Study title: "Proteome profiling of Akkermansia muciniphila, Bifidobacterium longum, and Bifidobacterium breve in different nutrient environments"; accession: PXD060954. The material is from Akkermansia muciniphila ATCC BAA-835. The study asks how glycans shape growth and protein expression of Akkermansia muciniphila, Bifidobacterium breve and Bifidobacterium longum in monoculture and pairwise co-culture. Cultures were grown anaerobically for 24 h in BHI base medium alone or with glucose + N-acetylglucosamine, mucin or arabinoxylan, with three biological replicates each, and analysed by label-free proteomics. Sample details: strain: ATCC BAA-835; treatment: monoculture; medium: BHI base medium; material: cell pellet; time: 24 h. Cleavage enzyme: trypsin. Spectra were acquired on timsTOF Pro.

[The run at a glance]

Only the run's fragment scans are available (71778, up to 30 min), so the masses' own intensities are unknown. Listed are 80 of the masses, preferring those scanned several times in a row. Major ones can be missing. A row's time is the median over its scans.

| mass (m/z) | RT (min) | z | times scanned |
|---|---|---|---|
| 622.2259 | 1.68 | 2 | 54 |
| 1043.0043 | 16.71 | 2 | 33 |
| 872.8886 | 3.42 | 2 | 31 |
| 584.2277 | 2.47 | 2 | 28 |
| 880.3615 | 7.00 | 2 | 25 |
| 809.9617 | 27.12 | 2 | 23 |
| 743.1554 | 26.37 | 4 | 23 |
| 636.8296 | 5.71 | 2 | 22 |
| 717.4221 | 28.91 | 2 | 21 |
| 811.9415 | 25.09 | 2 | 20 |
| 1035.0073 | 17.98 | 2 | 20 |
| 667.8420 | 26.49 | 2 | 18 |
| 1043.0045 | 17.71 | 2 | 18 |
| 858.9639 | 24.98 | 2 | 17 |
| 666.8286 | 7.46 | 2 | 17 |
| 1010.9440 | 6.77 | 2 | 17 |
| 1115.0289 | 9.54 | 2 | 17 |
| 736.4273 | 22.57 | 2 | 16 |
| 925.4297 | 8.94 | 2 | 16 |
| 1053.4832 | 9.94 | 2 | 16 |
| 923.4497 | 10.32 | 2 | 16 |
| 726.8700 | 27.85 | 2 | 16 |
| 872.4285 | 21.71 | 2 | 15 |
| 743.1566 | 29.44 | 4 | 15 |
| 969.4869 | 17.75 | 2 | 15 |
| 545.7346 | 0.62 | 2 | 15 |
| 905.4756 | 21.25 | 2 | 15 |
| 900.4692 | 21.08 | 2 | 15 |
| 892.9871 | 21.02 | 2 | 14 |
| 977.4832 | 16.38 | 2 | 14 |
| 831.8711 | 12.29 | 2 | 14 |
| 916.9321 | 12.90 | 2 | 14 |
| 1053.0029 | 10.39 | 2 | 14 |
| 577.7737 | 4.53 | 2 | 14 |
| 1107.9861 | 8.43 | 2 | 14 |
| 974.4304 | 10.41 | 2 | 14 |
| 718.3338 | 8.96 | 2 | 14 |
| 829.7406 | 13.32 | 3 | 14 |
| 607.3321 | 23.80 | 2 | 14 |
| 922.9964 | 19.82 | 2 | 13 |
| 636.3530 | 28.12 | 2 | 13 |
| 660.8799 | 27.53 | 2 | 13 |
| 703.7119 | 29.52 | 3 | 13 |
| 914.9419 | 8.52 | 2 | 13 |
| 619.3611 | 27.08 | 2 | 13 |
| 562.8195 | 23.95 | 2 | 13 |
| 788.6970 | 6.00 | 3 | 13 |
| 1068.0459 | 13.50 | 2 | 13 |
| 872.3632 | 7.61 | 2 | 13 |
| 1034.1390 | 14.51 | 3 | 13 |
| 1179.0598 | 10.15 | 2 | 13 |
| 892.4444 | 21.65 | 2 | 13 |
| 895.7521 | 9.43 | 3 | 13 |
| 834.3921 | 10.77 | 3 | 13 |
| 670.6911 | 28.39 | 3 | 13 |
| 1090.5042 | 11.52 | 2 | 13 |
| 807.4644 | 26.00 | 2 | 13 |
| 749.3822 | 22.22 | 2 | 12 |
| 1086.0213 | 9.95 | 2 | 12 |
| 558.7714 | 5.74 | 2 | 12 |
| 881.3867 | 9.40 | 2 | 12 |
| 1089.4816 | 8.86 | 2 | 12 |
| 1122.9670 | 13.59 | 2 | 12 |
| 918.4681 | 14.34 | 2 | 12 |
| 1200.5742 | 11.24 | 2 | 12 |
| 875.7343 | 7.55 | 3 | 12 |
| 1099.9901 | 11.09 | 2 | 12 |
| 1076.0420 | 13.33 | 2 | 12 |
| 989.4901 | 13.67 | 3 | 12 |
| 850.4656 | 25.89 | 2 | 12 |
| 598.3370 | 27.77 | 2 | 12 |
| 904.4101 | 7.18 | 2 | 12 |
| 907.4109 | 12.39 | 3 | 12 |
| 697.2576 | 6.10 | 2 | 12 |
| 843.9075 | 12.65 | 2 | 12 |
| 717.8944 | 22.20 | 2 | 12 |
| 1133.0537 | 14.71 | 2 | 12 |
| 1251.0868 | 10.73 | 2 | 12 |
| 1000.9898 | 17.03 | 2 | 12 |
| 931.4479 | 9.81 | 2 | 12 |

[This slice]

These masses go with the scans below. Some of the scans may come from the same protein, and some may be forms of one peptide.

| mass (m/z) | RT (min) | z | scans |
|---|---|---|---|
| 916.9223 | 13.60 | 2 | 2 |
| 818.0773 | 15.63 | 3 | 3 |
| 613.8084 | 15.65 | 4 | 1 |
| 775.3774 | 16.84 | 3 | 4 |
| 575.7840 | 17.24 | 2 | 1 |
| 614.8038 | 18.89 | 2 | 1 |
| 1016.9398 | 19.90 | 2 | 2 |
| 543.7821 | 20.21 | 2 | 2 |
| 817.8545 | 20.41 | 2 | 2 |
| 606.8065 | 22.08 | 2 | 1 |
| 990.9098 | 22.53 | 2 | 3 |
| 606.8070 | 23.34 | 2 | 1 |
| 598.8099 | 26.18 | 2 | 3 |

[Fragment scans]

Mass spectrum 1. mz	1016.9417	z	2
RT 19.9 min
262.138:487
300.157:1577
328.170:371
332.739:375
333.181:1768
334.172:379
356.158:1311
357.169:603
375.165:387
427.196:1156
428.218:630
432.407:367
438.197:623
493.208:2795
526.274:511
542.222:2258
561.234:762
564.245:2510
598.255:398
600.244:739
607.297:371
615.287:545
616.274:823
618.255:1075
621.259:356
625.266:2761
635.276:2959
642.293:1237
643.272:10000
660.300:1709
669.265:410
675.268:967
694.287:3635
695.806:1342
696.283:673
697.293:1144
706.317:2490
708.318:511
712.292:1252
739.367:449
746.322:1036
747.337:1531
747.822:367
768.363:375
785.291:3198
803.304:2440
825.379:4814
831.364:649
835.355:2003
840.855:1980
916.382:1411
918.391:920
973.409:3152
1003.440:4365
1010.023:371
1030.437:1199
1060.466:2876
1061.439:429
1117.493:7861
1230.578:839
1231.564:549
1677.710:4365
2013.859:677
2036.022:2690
Fragment annotation:
262.138 → y2 +DK
333.181 → y3 +A
493.208 → y4 +C(+57.02)
564.245 → y5 +A
635.276 → y6 +A
706.317 → y7 +A
835.355 → y8 +E
1003.440 → y10 +PA
1060.466 → y11 +G
1117.493 → y12 +G
1230.578 → y13 +I
695.806 → y14²⁺ +C(+57.02)
746.322 → y15²⁺ +T
1677.710 → y17 +AD
356.158 → b3 +C(+39.99)VI
427.196 → b4 +A
542.222 → b5 +D
643.272 → b6 +T
803.304 → b7 +C(+57.02)
916.382 → b8 +I
973.409 → b9 +G
1030.437 → b10 +G
618.255 → y6-NH3
625.266 → b6-H2O
785.291 → b7-H2O
328.170 → a3
375.165 → internal-TC(+57.02)I
Call: C(+39.99)VIADTC(+57.02)IGGPAEAAAC(+57.02)ADK
Chance of being right: 70%
Other candidates: something unlisted (confidence 30%)
Source protein: L-fucose isomerase (fucI, B2UN39), if the peptide is right

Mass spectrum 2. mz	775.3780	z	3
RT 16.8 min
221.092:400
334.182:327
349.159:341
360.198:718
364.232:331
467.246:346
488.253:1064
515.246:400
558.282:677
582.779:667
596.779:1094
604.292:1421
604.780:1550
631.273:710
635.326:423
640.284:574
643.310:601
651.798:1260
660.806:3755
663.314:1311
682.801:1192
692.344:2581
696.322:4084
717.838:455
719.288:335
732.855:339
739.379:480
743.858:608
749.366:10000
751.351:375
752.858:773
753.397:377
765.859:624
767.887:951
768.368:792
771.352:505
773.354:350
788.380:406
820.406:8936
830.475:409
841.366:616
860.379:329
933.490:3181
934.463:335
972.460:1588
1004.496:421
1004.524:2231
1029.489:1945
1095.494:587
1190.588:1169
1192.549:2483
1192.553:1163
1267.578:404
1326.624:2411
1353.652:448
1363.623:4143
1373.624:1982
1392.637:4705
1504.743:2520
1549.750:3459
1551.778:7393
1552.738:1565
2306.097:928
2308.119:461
Fragment annotation:
360.198 → y3 +GQR
488.253 → y4 +Q
635.326 → y5 +F
692.344 → y6 +G
749.366 → y7 +G
820.406 → y8 +A
933.490 → y9 +I
467.246 → y9²⁺
1004.524 → y10 +A
643.310 → b5
972.460 → b8 +ESL
1029.489 → b9 +G
515.246 → b9²⁺
1192.549 → b10 +Y
596.779 → b10²⁺
660.806 → b11²⁺ +Q
696.322 → b12²⁺ +A
1504.743 → b13 +I
752.858 → b13²⁺
788.380 → b14²⁺ +A
558.282 → y11-NH3²⁺
767.887 → y15-H2O²⁺
841.366 → b7-H2O
651.798 → b11-H2O²⁺
1373.624 → b12-H2O
743.858 → b13-H2O²⁺
221.092 → internal-GY
Call: IDREEESLGYQAIAGGFQGQR
Chance of being right: 99%
Source protein: L-fucose isomerase (fucI, B2UN39)

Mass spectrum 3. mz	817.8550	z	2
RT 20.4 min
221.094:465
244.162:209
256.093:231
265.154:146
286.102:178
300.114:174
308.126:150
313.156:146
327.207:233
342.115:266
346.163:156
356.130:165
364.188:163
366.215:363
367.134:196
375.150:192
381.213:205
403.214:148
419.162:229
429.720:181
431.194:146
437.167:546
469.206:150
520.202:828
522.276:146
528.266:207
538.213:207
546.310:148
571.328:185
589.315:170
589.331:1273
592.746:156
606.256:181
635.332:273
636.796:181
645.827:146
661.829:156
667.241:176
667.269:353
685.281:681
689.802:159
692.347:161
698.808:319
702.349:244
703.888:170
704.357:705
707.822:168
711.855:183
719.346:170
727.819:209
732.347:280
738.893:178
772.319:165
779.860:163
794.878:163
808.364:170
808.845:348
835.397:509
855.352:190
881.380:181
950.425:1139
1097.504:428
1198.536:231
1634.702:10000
Fragment annotation:
244.162 → y2 +PK
589.331 → y5 +PFT
704.357 → y6 +D
835.397 → y7 +M
950.425 → y8 +D
1097.504 → y9 +F
1198.536 → y10 +T
707.822 → y12²⁺ +SE
221.094 → b2 +YG
308.126 → b3 +S
437.167 → b4 +E
538.213 → b5 +T
685.281 → b6 +F
327.207 → y3-H2O
571.328 → y5-H2O
698.808 → y12-H2O²⁺
727.819 → y13-NH3²⁺
419.162 → b4-H2O
520.202 → b5-H2O
667.269 → b6-H2O
808.845 → prec-H2O²⁺
1634.702 → prec
375.150 → internal-GSET
Call: YGSETFDMDPFTPK
Chance of being right: 99%
Source protein: L-fucose isomerase (fucI, B2UN39)

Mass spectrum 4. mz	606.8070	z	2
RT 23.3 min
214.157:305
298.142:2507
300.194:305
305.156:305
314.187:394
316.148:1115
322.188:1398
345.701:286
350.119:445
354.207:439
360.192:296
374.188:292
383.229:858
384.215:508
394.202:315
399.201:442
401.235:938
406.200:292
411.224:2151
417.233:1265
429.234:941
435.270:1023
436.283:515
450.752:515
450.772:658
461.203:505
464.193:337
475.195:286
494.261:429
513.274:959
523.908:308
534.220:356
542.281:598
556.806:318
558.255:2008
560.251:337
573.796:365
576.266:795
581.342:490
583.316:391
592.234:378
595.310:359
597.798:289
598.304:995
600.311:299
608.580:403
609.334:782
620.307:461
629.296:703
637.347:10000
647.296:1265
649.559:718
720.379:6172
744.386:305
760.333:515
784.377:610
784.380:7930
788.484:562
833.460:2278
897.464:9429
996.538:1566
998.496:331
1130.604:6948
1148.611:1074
Fragment annotation:
322.188 → y2 +FR
435.270 → y3 +I
637.347 → y5 +AM
784.380 → y6 +M(+15.99)
897.464 → y7 +L
996.538 → y8 +V
542.281 → y9²⁺ +S
316.148 → b3 +ESV
429.234 → b4 +L
576.266 → b5 +M(+15.99)
647.296 → b6 +A
305.156 → y2-NH3
720.379 → y6-CH4SO
833.460 → y7-CH4SO
298.142 → b3-H2O
411.224 → b4-H2O
558.255 → b5-H2O
629.296 → b6-H2O
760.333 → b7-H2O
401.235 → a4
597.798 → prec-H2O²⁺
350.119 → internal-M(+15.99)AM
360.192 → internal-VLM(+15.99)
Call: ESVLM(+15.99)AMIFR
Chance of being right: 99%
Source protein: L-fucose isomerase (fucI, B2UN39)

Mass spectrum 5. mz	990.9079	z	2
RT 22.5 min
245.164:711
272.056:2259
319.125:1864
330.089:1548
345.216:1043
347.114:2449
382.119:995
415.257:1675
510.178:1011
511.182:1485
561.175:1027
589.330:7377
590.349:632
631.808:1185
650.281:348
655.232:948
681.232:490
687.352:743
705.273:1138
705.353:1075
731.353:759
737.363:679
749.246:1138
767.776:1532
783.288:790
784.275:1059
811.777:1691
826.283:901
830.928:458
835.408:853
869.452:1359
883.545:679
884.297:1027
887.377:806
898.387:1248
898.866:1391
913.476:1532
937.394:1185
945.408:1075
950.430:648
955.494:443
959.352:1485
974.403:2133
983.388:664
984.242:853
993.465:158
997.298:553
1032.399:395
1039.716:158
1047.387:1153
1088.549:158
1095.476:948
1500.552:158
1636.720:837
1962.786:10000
Relative to scan 3, this peptide measures about 346.11 Da heavier. The peaks in common include scan 3's y5, y7 and y8. Moved by the same mass: scan 3's b4 to 783.288 (b6 here).
Fragment annotation:
345.216 → y3 +TPK
589.330 → y5 +PF
835.408 → y7 +MD
950.430 → y8 +D
347.114 → b2 +WC(+57.02)
510.178 → b3 +Y
783.288 → b6 +GSE
319.125 → a2
Call: WC(+57.02)YGSETFDMDPFTPK
Chance of being right: 90%
Source protein: L-fucose isomerase (fucI, B2UN39)

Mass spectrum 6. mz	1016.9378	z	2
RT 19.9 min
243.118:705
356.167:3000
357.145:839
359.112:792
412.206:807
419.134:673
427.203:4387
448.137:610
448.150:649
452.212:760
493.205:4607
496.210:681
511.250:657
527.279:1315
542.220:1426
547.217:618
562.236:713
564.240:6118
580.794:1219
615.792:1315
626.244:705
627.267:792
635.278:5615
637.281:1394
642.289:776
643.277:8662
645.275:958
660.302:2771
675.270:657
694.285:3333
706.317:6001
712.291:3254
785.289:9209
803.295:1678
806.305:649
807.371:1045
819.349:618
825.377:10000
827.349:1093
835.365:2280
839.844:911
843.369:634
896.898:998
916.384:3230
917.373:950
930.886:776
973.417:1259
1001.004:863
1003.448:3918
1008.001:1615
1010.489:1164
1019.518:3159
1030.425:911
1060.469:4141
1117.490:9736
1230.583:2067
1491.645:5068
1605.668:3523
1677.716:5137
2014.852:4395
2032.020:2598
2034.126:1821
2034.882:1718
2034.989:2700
Fragment annotation:
493.205 → y4
564.240 → y5 +A
635.278 → y6 +A
706.317 → y7 +A
835.365 → y8 +E
1003.448 → y10 +PA
1060.469 → y11 +G
1117.490 → y12 +G
1230.583 → y13 +I
615.792 → y13²⁺
1491.645 → y15 +TC(+57.02)
1677.716 → y17 +AD
356.167 → b3 +C(+39.99)VI
427.203 → b4 +A
542.220 → b5 +D
643.277 → b6 +T
803.295 → b7 +C(+57.02)
916.384 → b8 +I
973.417 → b9 +G
1030.425 → b10 +G
547.217 → y5-NH3
785.289 → b7-H2O
448.150 → internal-ADTC(+57.02)
511.250 → internal-PAEAAA
Call: C(+39.99)VIADTC(+57.02)IGGPAEAAAC(+57.02)ADK
Chance of being right: 70%
Other candidates: something unlisted (confidence 30%)
Source protein: L-fucose isomerase (fucI, B2UN39), if the peptide is right

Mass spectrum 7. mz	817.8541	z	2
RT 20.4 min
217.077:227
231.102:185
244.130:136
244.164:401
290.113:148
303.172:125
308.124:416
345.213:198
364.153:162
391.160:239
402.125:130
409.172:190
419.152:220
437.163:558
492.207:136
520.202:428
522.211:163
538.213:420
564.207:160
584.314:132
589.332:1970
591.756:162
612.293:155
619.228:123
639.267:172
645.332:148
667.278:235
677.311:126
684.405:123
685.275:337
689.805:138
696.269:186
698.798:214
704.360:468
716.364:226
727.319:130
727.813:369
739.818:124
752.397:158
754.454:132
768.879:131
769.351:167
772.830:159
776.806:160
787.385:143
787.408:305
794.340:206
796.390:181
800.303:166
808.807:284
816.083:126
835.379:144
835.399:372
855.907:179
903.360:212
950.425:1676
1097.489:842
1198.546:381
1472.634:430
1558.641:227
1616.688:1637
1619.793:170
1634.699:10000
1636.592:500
Same precursor as scan 3 and at about the same time. Recurring here: that scan's b6, y2, y5, y6, y7, y8, y9 and y10.
Fragment annotation:
244.164 → y2 +PK
345.213 → y3 +T
589.332 → y5 +PF
704.360 → y6 +D
835.399 → y7 +M
950.425 → y8 +D
1097.489 → y9 +F
1198.546 → y10 +T
308.124 → b3 +YGS
437.163 → b4 +E
538.213 → b5 +T
685.275 → b6 +F
800.303 → b7 +D
698.798 → y12-H2O²⁺
727.319 → y13-H2O²⁺
727.813 → y13-NH3²⁺
290.113 → b3-H2O
419.152 → b4-H2O
520.202 → b5-H2O
667.278 → b6-H2O
409.172 → a4
1634.699 → prec
Call: YGSETFDMDPFTPK
Chance of being right: 99%
Source protein: L-fucose isomerase (fucI, B2UN39)

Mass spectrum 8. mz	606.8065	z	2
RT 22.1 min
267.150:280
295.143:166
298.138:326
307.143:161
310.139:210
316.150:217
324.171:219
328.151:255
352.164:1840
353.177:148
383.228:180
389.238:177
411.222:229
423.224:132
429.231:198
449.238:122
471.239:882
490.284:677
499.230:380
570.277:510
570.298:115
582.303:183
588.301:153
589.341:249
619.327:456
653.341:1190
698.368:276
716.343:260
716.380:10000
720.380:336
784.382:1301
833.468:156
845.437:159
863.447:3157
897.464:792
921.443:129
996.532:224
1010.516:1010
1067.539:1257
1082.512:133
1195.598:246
The same precursor as scan 4. A modification may sit on another residue here, which would move the fragments between the two sites. Recurring here: that scan's b3, b4, y6, y7 and y8.
Fragment annotation:
582.303 → y4
653.341 → y5 +A
784.382 → y6 +M
897.464 → y7 +L
449.238 → y7²⁺
996.532 → y8 +V
316.150 → b3 +ESV
429.231 → b4 +L
589.341 → y5-CH4SO
720.380 → y6-CH4SO
833.468 → y7-CH4SO
298.138 → b3-H2O
411.222 → b4-H2O
Call: ESVLMAM(+15.99)IFR
Chance of being right: 99%
Source protein: L-fucose isomerase (fucI, B2UN39)
Likely interfering peptide: FGFFPETLEK (2+, m/z 607.81): b3 352.164, y3 389.238, y4 490.284, b4 499.230, y5 619.327, y6 716.380, y7 863.447, y8 1010.516, y9 1067.539

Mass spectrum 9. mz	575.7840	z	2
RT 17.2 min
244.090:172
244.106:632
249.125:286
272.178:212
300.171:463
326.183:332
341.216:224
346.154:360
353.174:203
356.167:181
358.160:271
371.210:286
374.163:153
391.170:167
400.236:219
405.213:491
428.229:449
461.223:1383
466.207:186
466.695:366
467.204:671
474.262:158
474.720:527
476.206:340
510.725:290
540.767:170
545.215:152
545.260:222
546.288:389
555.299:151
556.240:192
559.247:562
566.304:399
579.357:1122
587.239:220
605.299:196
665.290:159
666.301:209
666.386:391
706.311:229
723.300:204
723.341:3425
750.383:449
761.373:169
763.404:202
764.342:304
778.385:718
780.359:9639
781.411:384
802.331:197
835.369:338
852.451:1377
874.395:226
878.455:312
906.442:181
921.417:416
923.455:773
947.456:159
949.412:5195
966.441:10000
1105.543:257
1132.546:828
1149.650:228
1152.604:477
Fragment annotation:
405.213 → y3 +TER
723.341 → y6 +FNG
780.359 → y7 +G
966.441 → y8 +W
371.210 → b3 +AIW
428.229 → b4 +G
559.247 → y5-NH3
706.311 → y6-NH3
353.174 → y6-H2O²⁺
949.412 → y8-NH3
474.720 → y8-H2O²⁺
400.236 → a4
244.106 → internal-WG
272.178 → internal-IW-CO
300.171 → internal-IW
Call: AIWGFNGTER
Chance of being right: 75%
Other candidates: something unlisted (confidence 25%)
Source protein: L-fucose isomerase (fucI, B2UN39), if the peptide is right

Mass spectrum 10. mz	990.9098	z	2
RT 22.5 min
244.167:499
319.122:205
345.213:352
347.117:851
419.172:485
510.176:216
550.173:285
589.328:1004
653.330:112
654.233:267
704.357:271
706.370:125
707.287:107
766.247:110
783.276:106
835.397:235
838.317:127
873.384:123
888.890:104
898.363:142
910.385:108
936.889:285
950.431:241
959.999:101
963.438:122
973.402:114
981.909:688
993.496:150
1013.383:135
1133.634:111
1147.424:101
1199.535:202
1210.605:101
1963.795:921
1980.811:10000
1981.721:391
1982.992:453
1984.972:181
The same precursor as scan 5 and at about the same time. Recurring here: that scan's b2, b3, b6, y3, y5, y7 and y8.
Fragment annotation:
244.167 → y2 +PK
345.213 → y3 +T
589.328 → y5 +PF
704.357 → y6 +D
835.397 → y7 +M
950.431 → y8 +D
347.117 → b2 +WC(+57.02)
510.176 → b3 +Y
654.233 → b5 +GS
783.276 → b6 +E
1013.383 → b8-H2O
319.122 → a2
981.909 → prec-H2O²⁺
1980.811 → prec
Call: WC(+57.02)YGSETFDMDPFTPK
Chance of being right: 99%
Source protein: L-fucose isomerase (fucI, B2UN39)

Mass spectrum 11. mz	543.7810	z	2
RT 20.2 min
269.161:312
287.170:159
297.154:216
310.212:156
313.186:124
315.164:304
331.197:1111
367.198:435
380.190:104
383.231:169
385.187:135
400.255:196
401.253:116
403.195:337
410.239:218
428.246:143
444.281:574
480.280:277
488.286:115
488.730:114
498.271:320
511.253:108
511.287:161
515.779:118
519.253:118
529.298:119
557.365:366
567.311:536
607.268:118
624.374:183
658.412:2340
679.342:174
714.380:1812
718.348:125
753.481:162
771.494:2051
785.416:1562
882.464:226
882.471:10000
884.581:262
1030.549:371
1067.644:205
Fragment annotation:
367.198 → y3 +YGK
480.280 → y4 +I
567.311 → y5 +S
714.380 → y6 +F
785.416 → y7 +A
882.471 → y8 +P
403.195 → internal-PAFS
511.253 → internal-FSIY
679.342 → internal-PAFSIY
Call: GFPAFSIYGK
Chance of being right: 99%
Source protein: L-fucose isomerase (fucI, B2UN39)
Likely interfering peptide: GGSILTILPSK (2+, m/z 543.33): b4 315.164, y3 331.197, b5 428.246, y4 444.281, b6 529.298, y5 557.365, y6 658.412, y7 771.494, y8 884.581

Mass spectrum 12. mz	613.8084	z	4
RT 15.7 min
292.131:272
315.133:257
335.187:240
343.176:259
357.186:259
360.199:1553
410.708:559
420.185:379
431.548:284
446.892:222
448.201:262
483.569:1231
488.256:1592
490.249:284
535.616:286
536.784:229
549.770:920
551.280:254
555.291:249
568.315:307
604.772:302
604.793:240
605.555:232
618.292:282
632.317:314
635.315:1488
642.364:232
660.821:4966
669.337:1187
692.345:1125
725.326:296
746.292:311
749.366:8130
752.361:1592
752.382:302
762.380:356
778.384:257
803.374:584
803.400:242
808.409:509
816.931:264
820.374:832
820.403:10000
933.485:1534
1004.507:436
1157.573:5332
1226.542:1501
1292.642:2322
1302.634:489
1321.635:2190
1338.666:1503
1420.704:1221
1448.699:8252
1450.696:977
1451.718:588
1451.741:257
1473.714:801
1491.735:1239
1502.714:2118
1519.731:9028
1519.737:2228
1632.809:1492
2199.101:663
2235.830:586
Relative to scan 2, this peptide measures about 128.09 Da heavier. Shared peaks include that scan's y3, y4, y5, y6, y7, y8 and y9. Shifted by that mass, divided by the ion's charge: that scan's b9 to 1157.573 (b10 here), b10²⁺ to 660.821 (b11²⁺ here), b13 to 1632.809 (b14 here).
Fragment annotation:
360.199 → y3 +GQR
488.256 → y4 +Q
635.315 → y5 +F
692.345 → y6 +G
749.366 → y7 +G
820.403 → y8 +A
410.708 → y8²⁺
933.485 → y9 +I
642.364 → b5
1157.573 → b10
660.821 → b11²⁺ +Y
1448.699 → b12 +Q
483.569 → b12³⁺
1519.737 → b13 +A
1632.809 → b14 +I
343.176 → y3-NH3
618.292 → y5-NH3
803.374 → y8-NH3
1302.634 → b11-H2O
1502.714 → b13-NH3
808.409 → b14-NH3²⁺
1420.704 → a12
1491.735 → a13
292.131 → internal-YQ
420.185 → internal-GYQA
Call: KIDREEESLGYQAIAGGFQGQR
Chance of being right: 99%
Source protein: L-fucose isomerase (fucI, B2UN39)

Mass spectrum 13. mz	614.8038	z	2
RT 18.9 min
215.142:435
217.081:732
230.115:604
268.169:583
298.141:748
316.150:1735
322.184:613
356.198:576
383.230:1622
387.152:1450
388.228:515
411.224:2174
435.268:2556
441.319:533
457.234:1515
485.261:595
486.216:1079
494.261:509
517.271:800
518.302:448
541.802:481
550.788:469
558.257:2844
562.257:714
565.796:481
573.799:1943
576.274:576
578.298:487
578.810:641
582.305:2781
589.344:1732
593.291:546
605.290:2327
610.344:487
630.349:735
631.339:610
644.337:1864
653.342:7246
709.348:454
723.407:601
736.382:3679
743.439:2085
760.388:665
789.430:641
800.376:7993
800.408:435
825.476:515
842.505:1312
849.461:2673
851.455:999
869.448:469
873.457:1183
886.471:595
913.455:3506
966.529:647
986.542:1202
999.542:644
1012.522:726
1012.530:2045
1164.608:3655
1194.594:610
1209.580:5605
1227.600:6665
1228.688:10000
Relative to scan 4, the neutral mass is about 15.99 Da heavier. Recurring here: scan 4's b3, b5, y2 and y3. Moved by the same mass: that scan's y5 to 653.342, y6 to 800.376, y7 to 913.455, y8 to 1012.530.
Fragment annotation:
322.184 → y2 +FR
435.268 → y3 +I
582.305 → y4 +M(+15.99)
653.342 → y5 +A
800.376 → y6 +M(+15.99)
913.455 → y7 +L
457.234 → y7²⁺
1012.530 → y8 +V
217.081 → b2 +ES
316.150 → b3 +V
576.274 → b5 +LM(+15.99)
589.344 → y5-CH4SO
736.382 → y6-CH4SO
849.461 → y7-CH4SO
298.141 → b3-H2O
411.224 → b4-H2O
558.257 → b5-H2O
Call: ESVLM(+15.99)AM(+15.99)IFR
Chance of being right: 99%
Source protein: L-fucose isomerase (fucI, B2UN39)

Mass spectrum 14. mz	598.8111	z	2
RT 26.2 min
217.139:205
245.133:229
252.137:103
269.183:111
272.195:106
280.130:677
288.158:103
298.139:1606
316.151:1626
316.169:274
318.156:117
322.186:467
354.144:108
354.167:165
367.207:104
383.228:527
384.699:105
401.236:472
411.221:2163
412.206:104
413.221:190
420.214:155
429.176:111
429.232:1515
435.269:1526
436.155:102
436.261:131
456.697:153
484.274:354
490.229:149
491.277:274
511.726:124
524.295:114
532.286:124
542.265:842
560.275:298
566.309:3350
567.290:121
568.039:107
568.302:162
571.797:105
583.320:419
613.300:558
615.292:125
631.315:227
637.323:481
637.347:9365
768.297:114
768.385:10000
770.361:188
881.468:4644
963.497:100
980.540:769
Against scan 8, the neutral mass is about 15.99 Da lighter. Shared peaks include scan 8's b3 and b4. Moved by the same mass: scan 8's y4 to 566.309, y5 to 637.347, y6 to 768.385, y7 to 881.468, y8 to 980.540.
Fragment annotation:
322.186 → y2 +FR
435.269 → y3 +I
566.309 → y4 +M
637.347 → y5 +A
768.385 → y6 +M
384.699 → y6²⁺
881.468 → y7 +L
980.540 → y8 +V
316.151 → b3 +ESV
429.232 → b4 +L
560.275 → b5 +M
631.315 → b6 +A
298.139 → b3-H2O
411.221 → b4-H2O
542.265 → b5-H2O
613.300 → b6-H2O
288.158 → a3
401.236 → a4
245.133 → internal-LM
316.169 → internal-LMA
Call: ESVLMAMIFR
Chance of being right: 99%
Source protein: L-fucose isomerase (fucI, B2UN39)

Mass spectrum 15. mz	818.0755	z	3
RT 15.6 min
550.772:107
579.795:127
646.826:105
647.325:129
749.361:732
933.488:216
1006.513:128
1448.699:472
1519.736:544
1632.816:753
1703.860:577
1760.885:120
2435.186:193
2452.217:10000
Same neutral mass as scan 12, in a different charge state and at about the same time. The peaks in common include scan 12's b12, b13, b14, y7 and y9.
Fragment annotation:
749.361 → y7
933.488 → y9 +IA
1448.699 → b12
1519.736 → b13 +A
1632.816 → b14 +I
1703.860 → b15 +A
1760.885 → b16 +G
2452.217 → prec
Call: KIDREEESLGYQAIAGGFQGQR
Chance of being right: 90%
Source protein: L-fucose isomerase (fucI, B2UN39)

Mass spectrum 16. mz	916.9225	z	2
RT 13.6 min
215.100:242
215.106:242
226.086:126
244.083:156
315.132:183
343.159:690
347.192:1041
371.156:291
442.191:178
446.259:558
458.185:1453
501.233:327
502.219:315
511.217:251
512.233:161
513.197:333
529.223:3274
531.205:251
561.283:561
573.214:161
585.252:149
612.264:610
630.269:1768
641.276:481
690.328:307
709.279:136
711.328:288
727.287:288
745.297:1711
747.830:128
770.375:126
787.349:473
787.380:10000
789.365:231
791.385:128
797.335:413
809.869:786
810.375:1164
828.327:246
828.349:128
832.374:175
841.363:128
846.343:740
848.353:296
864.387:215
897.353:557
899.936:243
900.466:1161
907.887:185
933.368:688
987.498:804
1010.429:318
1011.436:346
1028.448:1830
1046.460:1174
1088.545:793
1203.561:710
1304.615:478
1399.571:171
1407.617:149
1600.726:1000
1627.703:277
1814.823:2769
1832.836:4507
Fragment annotation:
347.192 → y3 +AEK
446.259 → y4 +V
561.283 → y5 +D
690.328 → y6 +E
787.380 → y7 +P
900.466 → y8 +I
987.498 → y9 +S
1088.545 → y10 +T
1203.561 → y11 +D
1304.615 → y12 +T
809.869 → y15²⁺ +QDA
215.100 → b2 +DV
343.159 → b3 +Q
458.185 → b4 +D
529.223 → b5 +A
630.269 → b6 +T
745.297 → b7 +D
846.343 → b8 +T
933.368 → b9 +S
1046.460 → b10 +I
1600.726 → y15-H2O
511.217 → b5-H2O
612.264 → b6-H2O
727.287 → b7-H2O
828.327 → b8-H2O
1028.448 → b10-H2O
1832.836 → prec
512.233 → internal-PEDVA
641.276 → internal-PEDVAE
810.375 → y15²⁺ iso1
Call: DVQDATDTSIPEDVAEK
Chance of being right: 99%
Source protein: L-fucose isomerase (fucI, B2UN39)

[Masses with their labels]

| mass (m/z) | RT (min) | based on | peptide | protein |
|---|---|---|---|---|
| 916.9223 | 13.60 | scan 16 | DVQDATDTSIPEDVAEK | fucI |
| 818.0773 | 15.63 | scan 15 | KIDREEESLGYQAIAGGFQGQR | fucI |
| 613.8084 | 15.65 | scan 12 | KIDREEESLGYQAIAGGFQGQR | fucI |
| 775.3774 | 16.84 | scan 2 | IDREEESLGYQAIAGGFQGQR | fucI |
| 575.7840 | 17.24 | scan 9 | AIWGFNGTER (uncertain) | fucI, if the peptide is right |
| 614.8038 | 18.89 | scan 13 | ESVLM(+15.99)AM(+15.99)IFR | fucI |
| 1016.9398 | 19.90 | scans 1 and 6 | C(+39.99)VIADTC(+57.02)IGGPAEAAAC(+57.02)ADK (uncertain) | fucI, if the peptide is right |
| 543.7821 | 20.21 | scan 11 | GFPAFSIYGK | fucI |
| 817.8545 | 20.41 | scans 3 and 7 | YGSETFDMDPFTPK | fucI |
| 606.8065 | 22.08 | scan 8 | ESVLMAM(+15.99)IFR | fucI |
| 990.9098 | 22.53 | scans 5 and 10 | WC(+57.02)YGSETFDMDPFTPK | fucI |
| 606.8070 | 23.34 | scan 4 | ESVLM(+15.99)AMIFR | fucI |
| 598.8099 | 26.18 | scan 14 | ESVLMAMIFR | fucI |

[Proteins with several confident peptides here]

- Scans 2, 3, 4, 5, 7, 8, 10, 11, 12, 13, 14, 15 and 16: 7 peptides of L-fucose isomerase (fucI, B2UN39). These scans cover residues 89-104, 131-157, 261-270 and 281-302 of its 592 residues. Scans 1, 6 and 9 may belong here too.